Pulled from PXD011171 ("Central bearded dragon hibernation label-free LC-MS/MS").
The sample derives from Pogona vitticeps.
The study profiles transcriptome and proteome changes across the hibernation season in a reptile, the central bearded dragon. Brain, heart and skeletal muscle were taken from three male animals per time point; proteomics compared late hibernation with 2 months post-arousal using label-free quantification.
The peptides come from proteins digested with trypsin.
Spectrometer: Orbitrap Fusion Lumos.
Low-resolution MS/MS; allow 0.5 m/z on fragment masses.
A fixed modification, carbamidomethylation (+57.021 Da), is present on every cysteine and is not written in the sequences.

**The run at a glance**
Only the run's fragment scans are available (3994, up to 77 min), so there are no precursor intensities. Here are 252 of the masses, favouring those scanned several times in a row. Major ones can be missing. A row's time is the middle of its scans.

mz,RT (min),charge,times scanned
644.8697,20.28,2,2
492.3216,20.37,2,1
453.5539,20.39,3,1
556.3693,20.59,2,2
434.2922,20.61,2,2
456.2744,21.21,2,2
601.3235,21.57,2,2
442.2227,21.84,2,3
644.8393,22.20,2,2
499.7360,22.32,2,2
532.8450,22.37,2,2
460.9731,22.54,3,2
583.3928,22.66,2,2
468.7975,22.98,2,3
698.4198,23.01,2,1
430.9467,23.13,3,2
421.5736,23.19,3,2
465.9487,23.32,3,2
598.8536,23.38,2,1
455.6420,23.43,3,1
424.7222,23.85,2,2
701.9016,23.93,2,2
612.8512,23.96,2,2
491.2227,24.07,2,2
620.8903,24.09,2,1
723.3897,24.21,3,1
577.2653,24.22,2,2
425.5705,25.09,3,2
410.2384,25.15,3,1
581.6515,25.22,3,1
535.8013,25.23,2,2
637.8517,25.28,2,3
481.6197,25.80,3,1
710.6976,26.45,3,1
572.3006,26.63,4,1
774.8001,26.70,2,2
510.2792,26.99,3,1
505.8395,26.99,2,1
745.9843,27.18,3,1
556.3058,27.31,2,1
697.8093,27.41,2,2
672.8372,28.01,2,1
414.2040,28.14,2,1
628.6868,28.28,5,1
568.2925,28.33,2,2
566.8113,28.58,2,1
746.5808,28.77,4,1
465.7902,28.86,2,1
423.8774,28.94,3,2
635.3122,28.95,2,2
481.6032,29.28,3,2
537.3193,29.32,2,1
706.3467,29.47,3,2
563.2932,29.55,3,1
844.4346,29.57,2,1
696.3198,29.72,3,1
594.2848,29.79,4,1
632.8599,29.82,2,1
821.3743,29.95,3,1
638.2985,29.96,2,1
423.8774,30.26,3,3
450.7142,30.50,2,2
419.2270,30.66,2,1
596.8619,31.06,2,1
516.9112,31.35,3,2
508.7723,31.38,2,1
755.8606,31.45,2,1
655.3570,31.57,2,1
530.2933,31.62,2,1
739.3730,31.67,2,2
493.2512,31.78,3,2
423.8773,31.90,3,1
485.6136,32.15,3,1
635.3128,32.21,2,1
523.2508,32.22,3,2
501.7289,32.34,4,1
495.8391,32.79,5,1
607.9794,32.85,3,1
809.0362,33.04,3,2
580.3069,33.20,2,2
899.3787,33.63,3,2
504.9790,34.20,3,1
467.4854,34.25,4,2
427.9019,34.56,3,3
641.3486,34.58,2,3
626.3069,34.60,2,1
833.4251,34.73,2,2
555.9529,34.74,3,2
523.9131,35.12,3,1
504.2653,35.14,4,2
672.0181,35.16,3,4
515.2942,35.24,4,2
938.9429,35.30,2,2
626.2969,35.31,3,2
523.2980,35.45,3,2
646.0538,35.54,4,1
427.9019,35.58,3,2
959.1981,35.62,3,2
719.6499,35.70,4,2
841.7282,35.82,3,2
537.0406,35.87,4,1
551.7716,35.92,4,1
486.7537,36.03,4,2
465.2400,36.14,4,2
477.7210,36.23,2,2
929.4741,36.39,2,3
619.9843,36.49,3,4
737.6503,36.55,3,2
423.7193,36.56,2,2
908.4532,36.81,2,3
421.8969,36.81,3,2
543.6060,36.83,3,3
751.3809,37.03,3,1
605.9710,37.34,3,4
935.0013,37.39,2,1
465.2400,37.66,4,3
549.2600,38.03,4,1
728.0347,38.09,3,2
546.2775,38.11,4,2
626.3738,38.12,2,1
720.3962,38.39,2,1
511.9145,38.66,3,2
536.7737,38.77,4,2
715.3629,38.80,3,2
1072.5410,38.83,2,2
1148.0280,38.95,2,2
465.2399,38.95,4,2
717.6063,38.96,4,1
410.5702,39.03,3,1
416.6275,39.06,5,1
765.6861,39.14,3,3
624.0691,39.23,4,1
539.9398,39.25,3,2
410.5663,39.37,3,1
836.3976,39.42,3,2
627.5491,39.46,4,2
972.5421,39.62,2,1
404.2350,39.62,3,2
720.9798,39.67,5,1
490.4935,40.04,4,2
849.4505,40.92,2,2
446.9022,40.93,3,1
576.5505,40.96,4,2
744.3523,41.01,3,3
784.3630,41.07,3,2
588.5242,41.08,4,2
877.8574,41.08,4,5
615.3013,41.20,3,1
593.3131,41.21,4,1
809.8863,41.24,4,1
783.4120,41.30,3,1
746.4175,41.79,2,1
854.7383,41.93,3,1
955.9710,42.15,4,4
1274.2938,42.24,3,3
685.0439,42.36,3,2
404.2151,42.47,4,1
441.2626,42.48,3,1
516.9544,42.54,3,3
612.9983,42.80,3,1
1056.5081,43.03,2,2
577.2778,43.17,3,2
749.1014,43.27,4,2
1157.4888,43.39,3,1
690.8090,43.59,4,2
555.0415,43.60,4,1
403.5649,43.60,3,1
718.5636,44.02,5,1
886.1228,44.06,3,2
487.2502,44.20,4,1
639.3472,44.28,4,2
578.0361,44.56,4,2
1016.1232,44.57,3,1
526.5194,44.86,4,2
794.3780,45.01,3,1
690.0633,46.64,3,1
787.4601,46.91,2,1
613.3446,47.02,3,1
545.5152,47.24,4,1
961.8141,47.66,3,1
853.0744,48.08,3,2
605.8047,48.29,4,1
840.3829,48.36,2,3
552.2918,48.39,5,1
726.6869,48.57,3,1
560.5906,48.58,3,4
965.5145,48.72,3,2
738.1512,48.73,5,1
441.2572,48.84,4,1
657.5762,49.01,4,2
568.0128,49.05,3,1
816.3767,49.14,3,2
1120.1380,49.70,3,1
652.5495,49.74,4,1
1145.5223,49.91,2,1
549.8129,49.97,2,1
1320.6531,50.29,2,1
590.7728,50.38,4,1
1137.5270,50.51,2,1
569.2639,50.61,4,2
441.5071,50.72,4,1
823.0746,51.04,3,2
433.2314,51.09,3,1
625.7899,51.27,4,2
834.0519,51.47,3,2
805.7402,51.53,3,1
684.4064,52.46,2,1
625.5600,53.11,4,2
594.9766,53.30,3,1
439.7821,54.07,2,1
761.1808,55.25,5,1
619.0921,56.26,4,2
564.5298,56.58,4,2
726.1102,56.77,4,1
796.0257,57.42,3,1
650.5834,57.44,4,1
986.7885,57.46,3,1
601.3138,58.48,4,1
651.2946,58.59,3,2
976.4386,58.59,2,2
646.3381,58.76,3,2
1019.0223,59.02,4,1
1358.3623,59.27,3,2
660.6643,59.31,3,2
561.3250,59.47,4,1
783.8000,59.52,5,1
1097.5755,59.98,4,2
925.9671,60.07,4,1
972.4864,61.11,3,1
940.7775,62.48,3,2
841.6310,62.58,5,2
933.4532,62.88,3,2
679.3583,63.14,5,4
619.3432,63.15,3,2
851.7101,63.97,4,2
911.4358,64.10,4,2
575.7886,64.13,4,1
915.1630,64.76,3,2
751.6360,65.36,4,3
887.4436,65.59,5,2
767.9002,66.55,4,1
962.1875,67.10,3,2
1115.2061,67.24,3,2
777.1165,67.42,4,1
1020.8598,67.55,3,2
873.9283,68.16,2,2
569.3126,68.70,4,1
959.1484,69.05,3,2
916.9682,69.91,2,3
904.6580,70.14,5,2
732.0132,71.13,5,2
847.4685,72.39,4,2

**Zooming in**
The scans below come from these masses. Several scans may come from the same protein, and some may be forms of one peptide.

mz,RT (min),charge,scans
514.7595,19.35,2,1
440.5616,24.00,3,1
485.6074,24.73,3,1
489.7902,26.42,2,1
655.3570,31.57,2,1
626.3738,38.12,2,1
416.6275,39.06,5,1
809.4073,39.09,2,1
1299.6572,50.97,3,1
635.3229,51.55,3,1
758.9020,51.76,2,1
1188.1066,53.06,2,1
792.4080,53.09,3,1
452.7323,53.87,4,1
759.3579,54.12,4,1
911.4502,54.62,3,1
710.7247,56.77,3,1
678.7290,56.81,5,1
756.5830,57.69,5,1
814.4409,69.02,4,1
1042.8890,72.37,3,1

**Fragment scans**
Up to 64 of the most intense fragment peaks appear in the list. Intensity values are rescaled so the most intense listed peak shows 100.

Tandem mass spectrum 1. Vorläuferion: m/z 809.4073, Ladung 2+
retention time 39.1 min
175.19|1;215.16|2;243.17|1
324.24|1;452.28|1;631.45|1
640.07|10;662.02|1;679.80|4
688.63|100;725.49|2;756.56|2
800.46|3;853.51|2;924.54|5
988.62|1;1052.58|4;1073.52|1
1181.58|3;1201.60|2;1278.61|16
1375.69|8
Fragment ions: {"y11++": 688.63, "y10": 1278.61, "y10++": 640.07, "y11": 1375.69, "y7": 924.54, "y8": 1052.58, "parent-H2O++": 800.46, "y9": 1181.58, "y6": 853.51, "a2": 215.16, "y5": 725.49, "b2": 243.17, "y1": 175.19}
Best match: ELPPEQAQYCVKR
Estimated confidence: confident
From: a variant or close relative of Alpha-actinin-3 (ACTN3, A0A6J0V847)

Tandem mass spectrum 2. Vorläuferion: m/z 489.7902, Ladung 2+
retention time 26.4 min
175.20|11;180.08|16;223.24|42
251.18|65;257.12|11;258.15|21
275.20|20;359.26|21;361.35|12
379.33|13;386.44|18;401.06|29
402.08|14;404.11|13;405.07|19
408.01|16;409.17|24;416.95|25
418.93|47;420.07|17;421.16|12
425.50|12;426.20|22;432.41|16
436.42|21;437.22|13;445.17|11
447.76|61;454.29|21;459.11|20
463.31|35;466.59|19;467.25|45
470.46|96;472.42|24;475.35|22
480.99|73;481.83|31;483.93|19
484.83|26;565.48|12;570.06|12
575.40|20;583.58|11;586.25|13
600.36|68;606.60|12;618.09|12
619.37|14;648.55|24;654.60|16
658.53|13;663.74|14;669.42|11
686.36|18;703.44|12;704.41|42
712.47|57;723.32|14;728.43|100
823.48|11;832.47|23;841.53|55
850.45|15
Fragment ions: {"y6": 728.43, "parent-H2O++": 480.99, "y5": 600.36, "b2": 251.18, "y7": 841.53, "a2": 223.24, "b6": 704.41, "b7": 832.47, "y2-NH3": 258.15, "y2": 275.20, "b5": 575.40, "y3": 404.11, "b3": 379.33, "y7-H2O": 823.48}
Best match: HLKPVEQK
Estimated confidence: confident
From: Large ribosomal subunit protein uL30m (MRPL30, A0A6J0UMI7)

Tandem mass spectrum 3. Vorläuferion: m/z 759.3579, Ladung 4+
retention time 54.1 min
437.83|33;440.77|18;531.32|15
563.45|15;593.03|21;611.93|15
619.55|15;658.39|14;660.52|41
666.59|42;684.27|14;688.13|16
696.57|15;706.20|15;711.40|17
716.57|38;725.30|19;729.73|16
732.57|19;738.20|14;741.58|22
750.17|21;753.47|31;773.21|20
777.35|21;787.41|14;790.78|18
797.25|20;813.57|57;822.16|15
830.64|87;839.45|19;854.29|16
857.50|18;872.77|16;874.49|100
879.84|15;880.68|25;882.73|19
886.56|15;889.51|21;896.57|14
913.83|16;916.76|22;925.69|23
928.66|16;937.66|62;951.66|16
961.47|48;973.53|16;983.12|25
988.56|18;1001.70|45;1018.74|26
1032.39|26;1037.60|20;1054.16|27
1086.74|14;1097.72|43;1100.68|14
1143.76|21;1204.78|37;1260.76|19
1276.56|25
Fragment ions: {"y7": 874.49, "b15++": 830.64, "b17++": 937.66, "y8": 961.47, "b18++": 1001.70, "b12++": 666.59, "y7++": 437.83, "b21+++": 753.47, "y9": 1032.39, "y11": 1276.56, "y6": 777.35, "b11++": 593.03, "b14++": 773.21, "b19++": 1037.60, "b17-H2O++": 928.66}
Best match: TKVNNRAAEEAFVNDVDEASPGTEWER
Estimated confidence: fairly confident
From: Clathrin light chain (CLTA, A0A6J0TEV2)

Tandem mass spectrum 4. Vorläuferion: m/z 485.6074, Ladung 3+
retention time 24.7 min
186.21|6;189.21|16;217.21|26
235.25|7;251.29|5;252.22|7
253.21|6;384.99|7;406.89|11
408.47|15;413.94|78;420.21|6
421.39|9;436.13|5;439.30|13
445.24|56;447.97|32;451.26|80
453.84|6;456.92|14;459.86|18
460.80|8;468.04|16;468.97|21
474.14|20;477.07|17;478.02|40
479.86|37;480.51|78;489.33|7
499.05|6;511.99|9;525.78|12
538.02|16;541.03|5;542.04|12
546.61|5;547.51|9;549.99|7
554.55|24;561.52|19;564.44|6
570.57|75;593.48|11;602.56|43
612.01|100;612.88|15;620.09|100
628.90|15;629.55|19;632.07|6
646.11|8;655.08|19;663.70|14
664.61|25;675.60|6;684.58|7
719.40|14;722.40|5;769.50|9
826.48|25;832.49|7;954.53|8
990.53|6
Fragment ions: {"y13++": 620.09, "y9++ or y13+++": 413.94, "y12++": 570.57, "b13-H2O++": 602.56, "y10++": 478.02, "parent-H2O+++": 479.86, "b2": 217.21, "y9": 826.48, "y10-H2O++": 468.97, "b14++": 655.08, "y12-H2O++": 561.52, "b6": 629.55, "a2": 189.21, "y14+++": 456.92, "y11++": 542.04, "y8": 769.50, "b11++": 547.51, "y10": 954.53, "b14-H2O++": 646.11, "y14++": 684.58, "y14-H2O++": 675.60, "b10++": 499.05}
Best match: SEVGKKGPGRPAGSK
Estimated confidence: confident
From: High mobility group protein B2 (HMGB2, A0ABM5GIR7)

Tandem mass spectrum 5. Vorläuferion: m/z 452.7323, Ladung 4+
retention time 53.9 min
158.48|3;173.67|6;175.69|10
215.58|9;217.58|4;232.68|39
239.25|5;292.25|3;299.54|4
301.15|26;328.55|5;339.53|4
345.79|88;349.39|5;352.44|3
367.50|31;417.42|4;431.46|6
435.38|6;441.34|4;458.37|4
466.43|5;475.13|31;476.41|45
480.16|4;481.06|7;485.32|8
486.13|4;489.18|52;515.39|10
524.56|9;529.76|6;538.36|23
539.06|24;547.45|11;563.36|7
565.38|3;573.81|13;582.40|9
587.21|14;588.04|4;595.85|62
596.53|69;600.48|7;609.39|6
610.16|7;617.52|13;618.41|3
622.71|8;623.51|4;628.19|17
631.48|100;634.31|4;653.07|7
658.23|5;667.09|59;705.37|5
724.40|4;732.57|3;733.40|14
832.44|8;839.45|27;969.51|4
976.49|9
Fragment ions: {"b11++": 631.48, "b10++": 595.85, "b12++": 667.09, "b8++": 489.18, "y4": 476.41, "y7++": 367.50, "b7": 839.45, "b9++": 538.36, "b5": 628.19, "y7": 733.40, "b10-H2O++ or b10-NH3++": 587.21, "y5": 547.45, "b4": 515.39, "b8": 976.49, "y9++": 485.32, "b11-H2O++ or b11-NH3++": 622.71, "y8": 832.44, "y9": 969.51, "b13++": 732.57}
Best match: DWRGIPNHVDAAMLGR
Estimated confidence: confident
From: Vitronectin isoform X1 (VTN, A0A6J0UEW2)

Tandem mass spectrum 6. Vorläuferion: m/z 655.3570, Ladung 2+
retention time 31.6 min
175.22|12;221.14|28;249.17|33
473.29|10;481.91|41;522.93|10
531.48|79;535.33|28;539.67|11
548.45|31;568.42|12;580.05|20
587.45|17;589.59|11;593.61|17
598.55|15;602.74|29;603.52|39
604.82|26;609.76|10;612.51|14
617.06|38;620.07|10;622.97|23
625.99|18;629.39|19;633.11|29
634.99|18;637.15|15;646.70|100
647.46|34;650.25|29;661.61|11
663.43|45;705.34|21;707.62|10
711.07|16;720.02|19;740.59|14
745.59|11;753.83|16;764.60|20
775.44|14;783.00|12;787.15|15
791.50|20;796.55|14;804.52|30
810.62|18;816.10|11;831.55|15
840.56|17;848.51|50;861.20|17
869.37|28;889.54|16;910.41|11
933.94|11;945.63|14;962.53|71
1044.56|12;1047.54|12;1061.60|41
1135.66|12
Fragment ions: {"parent-H2O++": 646.70, "y10++": 531.48, "y9": 962.53, "y8": 848.51, "y6": 663.43, "y10": 1061.60, "y9++": 481.91, "b2": 249.17, "y5": 535.33, "a2": 221.14, "y7": 791.50, "b6-H2O": 629.39, "b7": 775.44, "b11": 1135.66, "y10-NH3": 1044.56, "b10-NH3": 1047.54, "y1": 175.22}
Best match: TFVNGKKSMAAR
Estimated confidence: confident
From: Cytochrome b-c1 complex subunit 2, mitochondrial (UQCRC2, A0A6J0U360)

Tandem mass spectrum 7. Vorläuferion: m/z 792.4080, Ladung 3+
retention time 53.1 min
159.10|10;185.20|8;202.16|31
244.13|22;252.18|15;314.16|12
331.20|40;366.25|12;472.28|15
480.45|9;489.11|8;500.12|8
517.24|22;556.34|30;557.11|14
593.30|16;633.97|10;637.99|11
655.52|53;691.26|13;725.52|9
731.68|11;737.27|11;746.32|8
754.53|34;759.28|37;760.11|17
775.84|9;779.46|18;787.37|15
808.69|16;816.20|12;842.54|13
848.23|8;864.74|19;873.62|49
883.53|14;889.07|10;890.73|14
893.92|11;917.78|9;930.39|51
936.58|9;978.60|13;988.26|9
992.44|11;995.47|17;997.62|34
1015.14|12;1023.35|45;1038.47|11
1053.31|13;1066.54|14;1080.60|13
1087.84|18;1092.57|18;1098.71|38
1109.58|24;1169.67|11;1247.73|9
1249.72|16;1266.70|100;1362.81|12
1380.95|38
Fragment ions: {"y12": 1266.70, "y6": 655.52, "y17++": 930.39, "y16++": 873.62, "y18++": 1023.35, "b3": 331.20, "y13": 1380.95, "y10": 1098.71, "y14++": 759.28, "y7": 754.53, "y9": 997.62, "b2": 202.16, "y5": 556.34, "b9": 1109.58, "y2": 244.13, "b4": 517.24, "y19++": 1087.84, "b9-NH3": 1092.57, "b8": 995.47, "y8": 883.53, "b19++": 1066.54, "y13++": 691.26, "y13-H2O": 1362.81, "b3-NH3": 314.16, "y15++": 816.20, "y11": 1169.67, "y12++": 633.97, "imm(W)": 159.10, "y19+++": 725.52}
Best match: SNEWIDIHNPATNEVVGRVPK
Estimated confidence: confident
From: methylmalonate-semialdehyde dehydrogenase (CoA acylating) (ALDH6A1, A0A6J0UXF8)

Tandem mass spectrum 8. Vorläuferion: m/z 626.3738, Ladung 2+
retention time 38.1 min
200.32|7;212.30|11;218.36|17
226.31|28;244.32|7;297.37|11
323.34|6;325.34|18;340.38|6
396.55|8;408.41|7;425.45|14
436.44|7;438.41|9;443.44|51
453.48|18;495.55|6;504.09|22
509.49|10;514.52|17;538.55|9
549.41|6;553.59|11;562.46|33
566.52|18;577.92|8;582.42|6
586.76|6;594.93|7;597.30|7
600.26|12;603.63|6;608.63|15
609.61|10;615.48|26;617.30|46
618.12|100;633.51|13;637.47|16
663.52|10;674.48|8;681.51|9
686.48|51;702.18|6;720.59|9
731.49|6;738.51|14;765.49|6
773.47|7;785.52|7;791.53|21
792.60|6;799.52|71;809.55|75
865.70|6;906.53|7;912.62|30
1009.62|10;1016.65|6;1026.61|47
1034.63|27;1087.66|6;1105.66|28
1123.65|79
Fragment ions: {"y11": 1123.65, "b8": 809.55, "y8": 799.52, "y7": 686.48, "y4": 443.44, "y10": 1026.61, "parent-H2O++": 617.30, "y11++": 562.46, "y9": 912.62, "b11": 1105.66, "b2": 226.31, "b10": 1034.63, "y6": 615.48, "b8-H2O": 791.53, "b5": 566.52, "b4": 453.48, "y2": 218.36, "y5": 514.52, "b6": 637.47, "b7": 738.51, "a4 or y4-H2O": 425.45, "b11++ or y11-H2O++": 553.59, "y10-NH3": 1009.62, "b7-H2O": 720.59, "a5": 538.55, "y6-H2O": 597.30, "y2-H2O": 200.32, "b9": 906.53, "b4-NH3": 436.44, "b11-H2O": 1087.66, "b5-NH3": 549.41, "b3-NH3": 323.34, "b3": 340.38, "b10-H2O": 1016.65}
Best match: KPNILATAPQAK
Estimated confidence: confident
From: Cytochrome b-c1 complex subunit 2, mitochondrial (UQCRC2, A0A6J0U360)

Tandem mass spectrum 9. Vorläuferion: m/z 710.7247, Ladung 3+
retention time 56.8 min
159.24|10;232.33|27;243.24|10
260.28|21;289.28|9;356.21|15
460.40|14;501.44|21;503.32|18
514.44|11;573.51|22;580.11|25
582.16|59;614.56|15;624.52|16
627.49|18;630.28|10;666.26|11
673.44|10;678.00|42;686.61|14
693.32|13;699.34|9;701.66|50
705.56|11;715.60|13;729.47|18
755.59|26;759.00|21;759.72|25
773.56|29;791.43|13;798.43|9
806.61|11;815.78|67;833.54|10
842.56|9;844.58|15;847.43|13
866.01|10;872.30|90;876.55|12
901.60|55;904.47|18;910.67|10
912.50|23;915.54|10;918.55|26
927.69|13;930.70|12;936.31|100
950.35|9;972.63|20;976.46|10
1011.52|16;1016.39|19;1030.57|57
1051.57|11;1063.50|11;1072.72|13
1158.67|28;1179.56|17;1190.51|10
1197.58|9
Fragment ions: {"y18++": 936.31, "y17++": 872.30, "y16++": 815.78, "y17+++": 582.16, "y10": 1030.57, "y9": 901.60, "y14++": 701.66, "y19+++": 678.00, "y7": 773.56, "y11": 1158.67, "y2": 232.33, "y7-H2O": 755.59, "y11++": 580.11, "y5": 573.51, "y15++": 759.00, "b2": 260.28, "b4": 501.44, "b9": 972.63, "y19++": 1016.39, "b6": 729.47, "y8": 844.58, "b5": 614.56, "y6": 686.61, "y4": 460.40, "b18++": 950.35, "b7-H2O": 798.43}
Best match: VCKLIDSGVKEGASLLLDGR
Estimated confidence: confident
From: methylmalonate-semialdehyde dehydrogenase (CoA acylating) (ALDH6A1, A0A6J0UXF8)

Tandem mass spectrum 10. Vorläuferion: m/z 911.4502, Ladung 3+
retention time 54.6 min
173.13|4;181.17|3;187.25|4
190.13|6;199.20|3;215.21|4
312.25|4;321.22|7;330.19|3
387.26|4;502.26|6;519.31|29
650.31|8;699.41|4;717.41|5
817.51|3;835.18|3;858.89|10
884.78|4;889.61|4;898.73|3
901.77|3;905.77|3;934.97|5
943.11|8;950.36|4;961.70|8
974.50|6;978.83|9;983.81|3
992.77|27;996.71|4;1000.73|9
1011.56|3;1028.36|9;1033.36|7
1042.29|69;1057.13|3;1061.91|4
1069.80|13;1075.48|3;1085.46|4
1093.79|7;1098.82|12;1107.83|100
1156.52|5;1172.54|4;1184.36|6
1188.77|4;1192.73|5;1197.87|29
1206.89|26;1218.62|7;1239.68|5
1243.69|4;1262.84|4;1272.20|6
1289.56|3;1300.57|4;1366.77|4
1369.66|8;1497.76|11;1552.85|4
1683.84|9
Fragment ions: {"b20++": 1107.83, "b19++": 1042.29, "y5": 519.31, "b22-H2O++": 1197.87, "b18++": 992.77, "b22++": 1206.89, "b20-H2O++": 1098.82, "y15-NH3": 1497.76, "b15++": 858.89, "y6": 650.31, "b17++": 943.11, "y3": 321.22, "b10": 1218.62, "y2": 190.13, "b23++": 1272.20, "y5-NH3": 502.26, "b8": 974.50, "b6": 717.41, "a2": 187.25, "b2": 215.21, "y2-NH3": 173.13, "y12": 1243.69, "b6-H2O": 699.41, "y11": 1172.54, "a7": 817.51, "b11": 1289.56}
Best match: TITSQWKEEDATVARPAVVMPTMGN
Estimated confidence: confident
From: methylmalonate-semialdehyde dehydrogenase (CoA acylating) (ALDH6A1, A0A6J0UXF8)

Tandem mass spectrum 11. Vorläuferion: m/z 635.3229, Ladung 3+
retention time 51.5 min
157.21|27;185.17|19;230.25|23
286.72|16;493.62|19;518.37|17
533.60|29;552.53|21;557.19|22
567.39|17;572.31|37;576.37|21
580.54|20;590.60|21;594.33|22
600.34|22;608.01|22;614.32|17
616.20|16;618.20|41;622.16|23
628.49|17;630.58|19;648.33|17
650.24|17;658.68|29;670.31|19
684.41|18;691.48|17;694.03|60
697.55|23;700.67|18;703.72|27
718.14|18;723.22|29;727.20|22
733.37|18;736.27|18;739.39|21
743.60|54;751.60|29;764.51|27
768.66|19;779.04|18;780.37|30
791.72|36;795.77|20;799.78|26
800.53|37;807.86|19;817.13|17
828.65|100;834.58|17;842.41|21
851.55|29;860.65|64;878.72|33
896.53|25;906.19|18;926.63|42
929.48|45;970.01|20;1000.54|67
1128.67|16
Fragment ions: {"y8": 1000.54, "y15++": 860.65, "y12++": 694.03, "y13++ or y5": 743.60, "y7": 929.48, "b12-H2O++": 572.31, "a2 or y1-H2O": 157.21, "y10++": 622.16, "y4": 580.54, "b2": 185.17, "b5": 518.37, "y14++": 817.13, "y9": 1128.67}
Best match: AISFVGSNKAGEYIYER
Estimated confidence: confident
From: methylmalonate-semialdehyde dehydrogenase (CoA acylating) (ALDH6A1, A0A6J0UXF8)

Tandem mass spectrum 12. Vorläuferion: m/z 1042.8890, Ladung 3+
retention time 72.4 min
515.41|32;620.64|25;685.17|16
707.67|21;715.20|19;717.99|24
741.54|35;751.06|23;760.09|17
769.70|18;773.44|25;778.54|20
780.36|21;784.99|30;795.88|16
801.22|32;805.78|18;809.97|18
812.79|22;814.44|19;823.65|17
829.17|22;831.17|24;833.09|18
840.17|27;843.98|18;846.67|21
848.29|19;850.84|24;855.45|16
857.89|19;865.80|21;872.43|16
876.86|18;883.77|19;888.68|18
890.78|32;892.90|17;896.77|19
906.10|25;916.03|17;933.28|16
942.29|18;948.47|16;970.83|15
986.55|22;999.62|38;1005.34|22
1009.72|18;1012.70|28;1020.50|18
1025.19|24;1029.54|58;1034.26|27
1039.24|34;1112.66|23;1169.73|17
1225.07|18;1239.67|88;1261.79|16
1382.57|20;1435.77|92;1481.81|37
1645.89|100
Fragment ions: {"y15": 1645.89, "y13": 1435.77, "y11": 1239.67, "y9": 1029.54, "b9": 999.62, "b14": 1481.81, "b14++": 741.54, "y9++": 515.41, "b10": 1112.66, "b16++": 846.67, "b7": 814.44, "y15++": 823.65, "b11": 1169.73}
Best match: YSHLVDVGQIGVNVPIPVPLPMFSFTGSR
Estimated confidence: fairly confident
From: methylmalonate-semialdehyde dehydrogenase (CoA acylating) (ALDH6A1, A0A6J0UXF8)

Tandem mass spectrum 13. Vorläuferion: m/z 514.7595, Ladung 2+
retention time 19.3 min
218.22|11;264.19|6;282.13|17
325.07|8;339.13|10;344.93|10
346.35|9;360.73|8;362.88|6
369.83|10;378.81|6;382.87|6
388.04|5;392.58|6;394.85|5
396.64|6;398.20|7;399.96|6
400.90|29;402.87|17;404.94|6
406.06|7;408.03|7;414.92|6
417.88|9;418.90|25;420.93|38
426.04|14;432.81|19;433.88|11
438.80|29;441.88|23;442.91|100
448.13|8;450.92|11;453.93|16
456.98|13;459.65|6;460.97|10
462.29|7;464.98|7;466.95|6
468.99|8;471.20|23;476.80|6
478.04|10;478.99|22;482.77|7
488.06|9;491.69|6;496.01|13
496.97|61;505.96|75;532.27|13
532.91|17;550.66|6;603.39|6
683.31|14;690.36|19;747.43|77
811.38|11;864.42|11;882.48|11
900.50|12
Fragment ions: {"y9++": 442.91, "y8": 747.43, "parent-H2O++": 505.96, "b10++": 441.88, "y7": 690.36, "b3": 282.13, "b8": 683.31, "b5": 426.04, "y5": 532.27, "b9": 811.38, "b10": 882.48, "b10-H2O": 864.42, "y2": 218.22, "b4": 339.13, "y3": 346.35, "a5": 398.20, "b3-H2O": 264.19, "y6": 603.39}
Best match: SGHGSAGEKAK
Estimated confidence: confident
From: Cytochrome b-c1 complex subunit 2, mitochondrial (UQCRC2, A0A6J0U360)

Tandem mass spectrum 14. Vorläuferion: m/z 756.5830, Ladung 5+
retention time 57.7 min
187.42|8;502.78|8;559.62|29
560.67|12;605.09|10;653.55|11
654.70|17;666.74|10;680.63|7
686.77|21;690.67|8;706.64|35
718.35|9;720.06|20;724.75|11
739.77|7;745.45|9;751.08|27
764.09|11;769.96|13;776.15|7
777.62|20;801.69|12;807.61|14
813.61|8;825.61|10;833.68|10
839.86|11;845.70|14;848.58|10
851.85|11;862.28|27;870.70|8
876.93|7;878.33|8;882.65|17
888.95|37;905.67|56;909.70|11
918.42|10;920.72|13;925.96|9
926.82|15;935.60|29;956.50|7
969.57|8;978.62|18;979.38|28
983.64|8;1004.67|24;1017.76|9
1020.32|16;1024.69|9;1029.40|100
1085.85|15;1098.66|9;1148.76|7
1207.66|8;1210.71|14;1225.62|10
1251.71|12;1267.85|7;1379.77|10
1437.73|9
Fragment ions: {"y10": 905.67, "y7": 706.64, "y6 or y12++": 559.62, "y11": 1004.67, "y8": 777.62, "b24+++": 845.70, "b23+++": 807.61, "b23++": 1210.71, "b22+++": 769.96, "b18++": 918.42, "y9": 848.58, "b12": 1207.66, "y14++": 680.63, "b24++": 1267.85}
Best match: VQANMGAKNHGVVMPDANKENTLNQLVGAAFGAAGQR
Estimated confidence: fairly confident
From: methylmalonate-semialdehyde dehydrogenase (CoA acylating) (ALDH6A1, A0A6J0UXF8)

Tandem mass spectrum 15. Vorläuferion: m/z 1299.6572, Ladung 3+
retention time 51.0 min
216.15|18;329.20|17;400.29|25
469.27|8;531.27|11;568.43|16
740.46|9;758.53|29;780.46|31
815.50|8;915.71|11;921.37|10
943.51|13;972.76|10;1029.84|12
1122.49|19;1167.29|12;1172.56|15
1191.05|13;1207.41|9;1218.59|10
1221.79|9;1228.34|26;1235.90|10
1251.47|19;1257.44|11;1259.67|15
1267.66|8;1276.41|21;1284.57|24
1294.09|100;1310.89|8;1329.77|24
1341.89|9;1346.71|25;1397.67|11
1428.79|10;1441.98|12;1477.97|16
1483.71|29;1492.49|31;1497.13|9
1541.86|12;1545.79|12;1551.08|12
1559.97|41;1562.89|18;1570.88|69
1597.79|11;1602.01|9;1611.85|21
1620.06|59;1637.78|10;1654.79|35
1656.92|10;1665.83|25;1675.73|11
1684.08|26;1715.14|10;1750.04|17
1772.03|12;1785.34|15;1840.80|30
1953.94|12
Fragment ions: nothing assigned
Best match: no confident match

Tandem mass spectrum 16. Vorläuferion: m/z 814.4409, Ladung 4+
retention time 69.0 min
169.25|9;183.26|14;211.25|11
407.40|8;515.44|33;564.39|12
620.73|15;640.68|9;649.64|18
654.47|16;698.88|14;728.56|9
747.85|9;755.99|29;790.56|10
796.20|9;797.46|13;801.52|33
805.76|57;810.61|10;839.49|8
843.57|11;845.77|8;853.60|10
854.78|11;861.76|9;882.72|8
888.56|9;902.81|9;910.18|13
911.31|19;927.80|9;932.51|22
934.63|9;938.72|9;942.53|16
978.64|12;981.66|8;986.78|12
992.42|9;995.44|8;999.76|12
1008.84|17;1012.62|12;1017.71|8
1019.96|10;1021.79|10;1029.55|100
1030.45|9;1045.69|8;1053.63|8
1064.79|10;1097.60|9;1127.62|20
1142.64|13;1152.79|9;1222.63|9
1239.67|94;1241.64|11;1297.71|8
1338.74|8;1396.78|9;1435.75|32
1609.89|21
Compared with scan 12, the neutral mass is about 128.09 Da heavier. The peaks in common include that scan's y9, y9++, y11 and y13. Shifted by that mass, divided by the ion's charge: that scan's b7 to 942.53 (b8 here), b9 to 1127.62 (b10 here), b11 to 1297.71 (b12 here), b14 to 1609.89 (b15 here), b14++ to 805.76 (b15++ here).
Fragment ions: {"y9": 1029.55, "y11": 1239.67, "b15++": 805.76, "y7": 801.52, "y9++": 515.44, "y13": 1435.75, "b14++": 755.99, "y8": 932.51, "b15": 1609.89, "b10": 1127.62, "b12++": 649.64, "b19++": 1008.84, "b8": 942.53, "y6": 654.47, "b13++": 698.88, "y10": 1142.64, "b10++": 564.39, "b7": 843.57, "y20++": 1064.79, "b6": 728.56, "b13": 1396.78, "y9 M+1": 1030.45, "y11-NH3 or b11-H2O": 1222.63, "b12": 1297.71, "y12": 1338.74, "b9-H2O": 981.66}
Best match: KYSHLVDVGQIGVNVPIPVPLPMFSFTGSR
Estimated confidence: confident
From: methylmalonate-semialdehyde dehydrogenase (CoA acylating) (ALDH6A1, A0A6J0UXF8)

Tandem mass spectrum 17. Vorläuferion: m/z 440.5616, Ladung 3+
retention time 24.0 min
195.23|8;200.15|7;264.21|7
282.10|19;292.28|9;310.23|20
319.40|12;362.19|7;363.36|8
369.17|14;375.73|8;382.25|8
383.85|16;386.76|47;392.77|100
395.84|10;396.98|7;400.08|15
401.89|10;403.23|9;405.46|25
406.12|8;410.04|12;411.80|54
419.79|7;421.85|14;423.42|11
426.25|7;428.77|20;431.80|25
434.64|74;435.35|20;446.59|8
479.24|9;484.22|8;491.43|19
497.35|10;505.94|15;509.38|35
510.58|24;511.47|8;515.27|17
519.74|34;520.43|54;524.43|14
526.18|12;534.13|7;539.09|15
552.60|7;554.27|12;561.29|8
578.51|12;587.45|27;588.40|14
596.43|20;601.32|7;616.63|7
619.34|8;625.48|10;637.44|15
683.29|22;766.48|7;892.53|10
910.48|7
Against scan 13, the neutral mass is about 291.16 Da heavier. The peaks in common include scan 13's b3, b5 and b8. Moved by the same mass, divided by the ion's charge: that scan's b10++ to 587.45 (b12++ here), y2 to 509.38 (y4 here), y3 to 637.44 (y5 here).
Fragment ions: {"y11+++": 392.77, "parent-H2O+++": 434.64, "y12+++": 411.80, "y4": 509.38, "y10++": 519.74, "b12++": 587.45, "b8": 683.29, "y2": 310.23, "y9++": 491.43, "b3": 282.10, "y6++": 383.85, "y5": 637.44, "b11++": 505.94, "y5++": 319.40, "b7": 554.27, "b12-H2O++": 578.51, "b6-H2O": 479.24, "b3-H2O": 264.21, "y6": 766.48, "b5": 426.25}
Best match: SGHGSAGEKAKYK
Estimated confidence: confident
From: Cytochrome b-c1 complex subunit 2, mitochondrial (UQCRC2, A0A6J0U360)

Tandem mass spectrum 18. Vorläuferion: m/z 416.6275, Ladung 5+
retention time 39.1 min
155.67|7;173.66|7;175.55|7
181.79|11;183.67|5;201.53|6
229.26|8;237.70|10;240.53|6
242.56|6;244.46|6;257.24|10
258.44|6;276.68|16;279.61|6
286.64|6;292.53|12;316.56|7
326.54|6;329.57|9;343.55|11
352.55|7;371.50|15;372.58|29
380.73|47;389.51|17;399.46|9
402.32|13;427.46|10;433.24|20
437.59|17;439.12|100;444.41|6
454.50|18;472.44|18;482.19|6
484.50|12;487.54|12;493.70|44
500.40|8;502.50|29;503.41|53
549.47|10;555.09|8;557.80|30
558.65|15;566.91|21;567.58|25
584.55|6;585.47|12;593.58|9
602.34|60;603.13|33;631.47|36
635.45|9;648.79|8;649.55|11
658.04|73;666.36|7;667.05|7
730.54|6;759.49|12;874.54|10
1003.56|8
Fragment ions: nothing assigned
Best match: unassigned

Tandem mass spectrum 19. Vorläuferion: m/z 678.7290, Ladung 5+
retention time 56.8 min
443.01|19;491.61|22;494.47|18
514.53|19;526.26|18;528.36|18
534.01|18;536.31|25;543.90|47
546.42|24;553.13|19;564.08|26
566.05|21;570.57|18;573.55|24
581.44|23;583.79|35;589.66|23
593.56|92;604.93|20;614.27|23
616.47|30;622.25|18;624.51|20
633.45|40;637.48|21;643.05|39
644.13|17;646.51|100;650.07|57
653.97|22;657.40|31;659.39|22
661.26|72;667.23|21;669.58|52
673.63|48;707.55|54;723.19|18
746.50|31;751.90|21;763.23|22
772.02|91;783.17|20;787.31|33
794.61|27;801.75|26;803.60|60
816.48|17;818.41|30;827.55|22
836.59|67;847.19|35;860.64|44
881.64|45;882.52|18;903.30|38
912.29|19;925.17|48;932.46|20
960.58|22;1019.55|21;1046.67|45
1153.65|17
Fragment ions: nothing assigned
Best match: unknown

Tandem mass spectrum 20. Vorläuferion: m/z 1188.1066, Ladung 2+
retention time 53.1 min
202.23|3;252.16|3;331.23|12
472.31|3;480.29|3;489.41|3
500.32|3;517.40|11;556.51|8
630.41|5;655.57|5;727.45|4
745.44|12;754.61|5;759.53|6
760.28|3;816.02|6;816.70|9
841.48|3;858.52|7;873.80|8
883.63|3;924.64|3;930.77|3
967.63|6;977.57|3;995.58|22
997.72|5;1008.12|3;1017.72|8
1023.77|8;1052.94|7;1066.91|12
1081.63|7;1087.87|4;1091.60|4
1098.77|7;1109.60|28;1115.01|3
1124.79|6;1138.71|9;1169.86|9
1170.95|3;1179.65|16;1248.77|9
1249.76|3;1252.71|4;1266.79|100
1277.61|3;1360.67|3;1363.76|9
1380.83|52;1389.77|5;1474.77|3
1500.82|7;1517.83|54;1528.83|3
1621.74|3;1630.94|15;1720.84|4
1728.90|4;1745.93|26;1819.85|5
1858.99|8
Same neutral mass as scan 7, in a different charge state and at about the same time. Recurring here: that scan's y10, y11, y12, y13, y14++, y15++, y16++ and y19++.
Fragment ions: {"y12": 1266.79, "y14": 1517.83, "y13": 1380.83, "b9": 1109.60, "y16": 1745.93, "b8": 995.58, "y15": 1630.94, "b6": 745.44, "b3": 331.23, "b19++": 1066.91, "b4": 517.40, "y13-NH3": 1363.76, "y11": 1169.86, "y12-H2O": 1248.77, "y17 or b17-H2O": 1858.99, "y5": 556.51, "y16++": 873.80, "y10": 1098.77, "y14-NH3": 1500.82, "b7": 858.52, "y14++": 759.53, "a8": 967.63, "y15++": 816.02, "b5": 630.41, "y6": 655.57, "y7": 754.61, "b16": 1819.85, "y9": 997.72, "b9-H2O": 1091.60, "y16-NH3": 1728.90, "b6-H2O": 727.45, "b15": 1720.84, "y19++": 1087.87, "b14": 1621.74, "y8": 883.63, "b8-H2O": 977.57, "a4": 489.41, "b11": 1277.61, "b12-H2O": 1360.67, "b4-NH3": 500.32, "b7-NH3": 841.48, "y11 M+1": 1170.95, "b13-H2O": 1474.77, "b2": 202.23}
Best match: SNEWIDIHNPATNEVVGRVPK
Estimated confidence: confident
From: methylmalonate-semialdehyde dehydrogenase (CoA acylating) (ALDH6A1, A0A6J0UXF8)

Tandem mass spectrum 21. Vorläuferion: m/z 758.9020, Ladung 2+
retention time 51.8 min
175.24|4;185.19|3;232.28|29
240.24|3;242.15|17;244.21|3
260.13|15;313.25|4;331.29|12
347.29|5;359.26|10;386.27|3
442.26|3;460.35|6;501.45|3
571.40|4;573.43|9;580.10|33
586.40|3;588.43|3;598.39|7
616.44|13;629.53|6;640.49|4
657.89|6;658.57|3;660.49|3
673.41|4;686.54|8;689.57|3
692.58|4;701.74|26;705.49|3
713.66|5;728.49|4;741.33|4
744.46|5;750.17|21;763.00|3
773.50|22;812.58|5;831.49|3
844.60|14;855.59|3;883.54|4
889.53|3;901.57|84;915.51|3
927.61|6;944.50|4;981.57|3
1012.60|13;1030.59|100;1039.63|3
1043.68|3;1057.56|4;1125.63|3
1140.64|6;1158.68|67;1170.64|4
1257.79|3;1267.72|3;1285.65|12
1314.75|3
Against scan 9, the neutral mass is about 613.36 Da lighter. The peaks in common include scan 9's y6, y7, y8, y9, y10, y11, y11++ and y14++. Moved by the same mass, divided by the ion's charge: that scan's b9 to 359.26 (b4 here), y18++ to 629.53 (y12++ here).
Fragment ions: {"y10": 1030.59, "y9": 901.57, "y11": 1158.68, "y11++": 580.10, "y2": 232.28, "y14++": 701.74, "y7": 773.50, "parent-H2O++": 750.17, "b3-H2O": 242.15, "b3": 260.13, "y8": 844.60, "b6": 616.44, "y10-H2O": 1012.60, "a4": 331.29, "b13": 1285.65, "b4": 359.26, "y5": 573.43, "y6": 686.54, "b6-H2O": 598.39, "y12++": 629.53, "y4": 460.35, "b10-NH3": 927.61, "y11-H2O": 1140.64, "y3": 347.29, "b8": 744.46, "b11": 1057.56, "y9-H2O": 883.54, "b10": 944.50, "b7": 673.41, "b12": 1170.64, "a6": 588.43, "b11-H2O": 1039.63, "b9": 831.49, "b2-H2O": 185.19, "b13-H2O": 1267.72}
Best match: DSGVKEGASLLLDGR
Estimated confidence: confident
From: methylmalonate-semialdehyde dehydrogenase (CoA acylating) (ALDH6A1, A0A6J0UXF8)

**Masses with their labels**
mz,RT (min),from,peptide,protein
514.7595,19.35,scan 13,SGHGSAGEKAK,UQCRC2
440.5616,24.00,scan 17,SGHGSAGEKAKYK,UQCRC2
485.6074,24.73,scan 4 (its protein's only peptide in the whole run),SEVGKKGPGRPAGSK,HMGB2 (rests on one peptide)
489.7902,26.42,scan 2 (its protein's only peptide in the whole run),HLKPVEQK,MRPL30 (rests on one peptide)
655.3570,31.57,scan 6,TFVNGKKSMAAR,UQCRC2
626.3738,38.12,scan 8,KPNILATAPQAK,UQCRC2
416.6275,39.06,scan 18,not assigned,-
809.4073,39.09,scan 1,ELPPEQAQYCVKR,a variant or close relative of ACTN3
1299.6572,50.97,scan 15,not assigned,-
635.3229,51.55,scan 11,AISFVGSNKAGEYIYER,ALDH6A1
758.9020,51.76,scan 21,DSGVKEGASLLLDGR,ALDH6A1
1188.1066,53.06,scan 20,SNEWIDIHNPATNEVVGRVPK,ALDH6A1
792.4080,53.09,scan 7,SNEWIDIHNPATNEVVGRVPK,ALDH6A1
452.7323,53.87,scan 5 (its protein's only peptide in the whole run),DWRGIPNHVDAAMLGR,VTN (rests on one peptide)
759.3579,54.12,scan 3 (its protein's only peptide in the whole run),TKVNNRAAEEAFVNDVDEASPGTEWER,CLTA (rests on one peptide)
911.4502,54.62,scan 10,TITSQWKEEDATVARPAVVMPTMGN,ALDH6A1
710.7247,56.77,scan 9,VCKLIDSGVKEGASLLLDGR,ALDH6A1
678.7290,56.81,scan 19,not assigned,-
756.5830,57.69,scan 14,VQANMGAKNHGVVMPDANKENTLNQLVGAAFGAAGQR,ALDH6A1
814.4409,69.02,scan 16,KYSHLVDVGQIGVNVPIPVPLPMFSFTGSR,ALDH6A1
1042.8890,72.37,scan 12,YSHLVDVGQIGVNVPIPVPLPMFSFTGSR,ALDH6A1

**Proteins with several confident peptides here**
- Scans 6, 8, 13 and 17: 4 peptides of Cytochrome b-c1 complex subunit 2, mitochondrial (UQCRC2, A0A6J0U360). These scans cover residues 23-34, 246-258 and 434-445 of its 457 residues.
- Scans 7, 9, 10, 11, 12, 14, 16, 20 and 21: 8 peptides of methylmalonate-semialdehyde dehydrogenase (CoA acylating) (ALDH6A1, A0A6J0UXF8). These scans cover residues 55-75, 258-274, 282-318, 369-388, 461-490 and 513-537 of its 537 residues.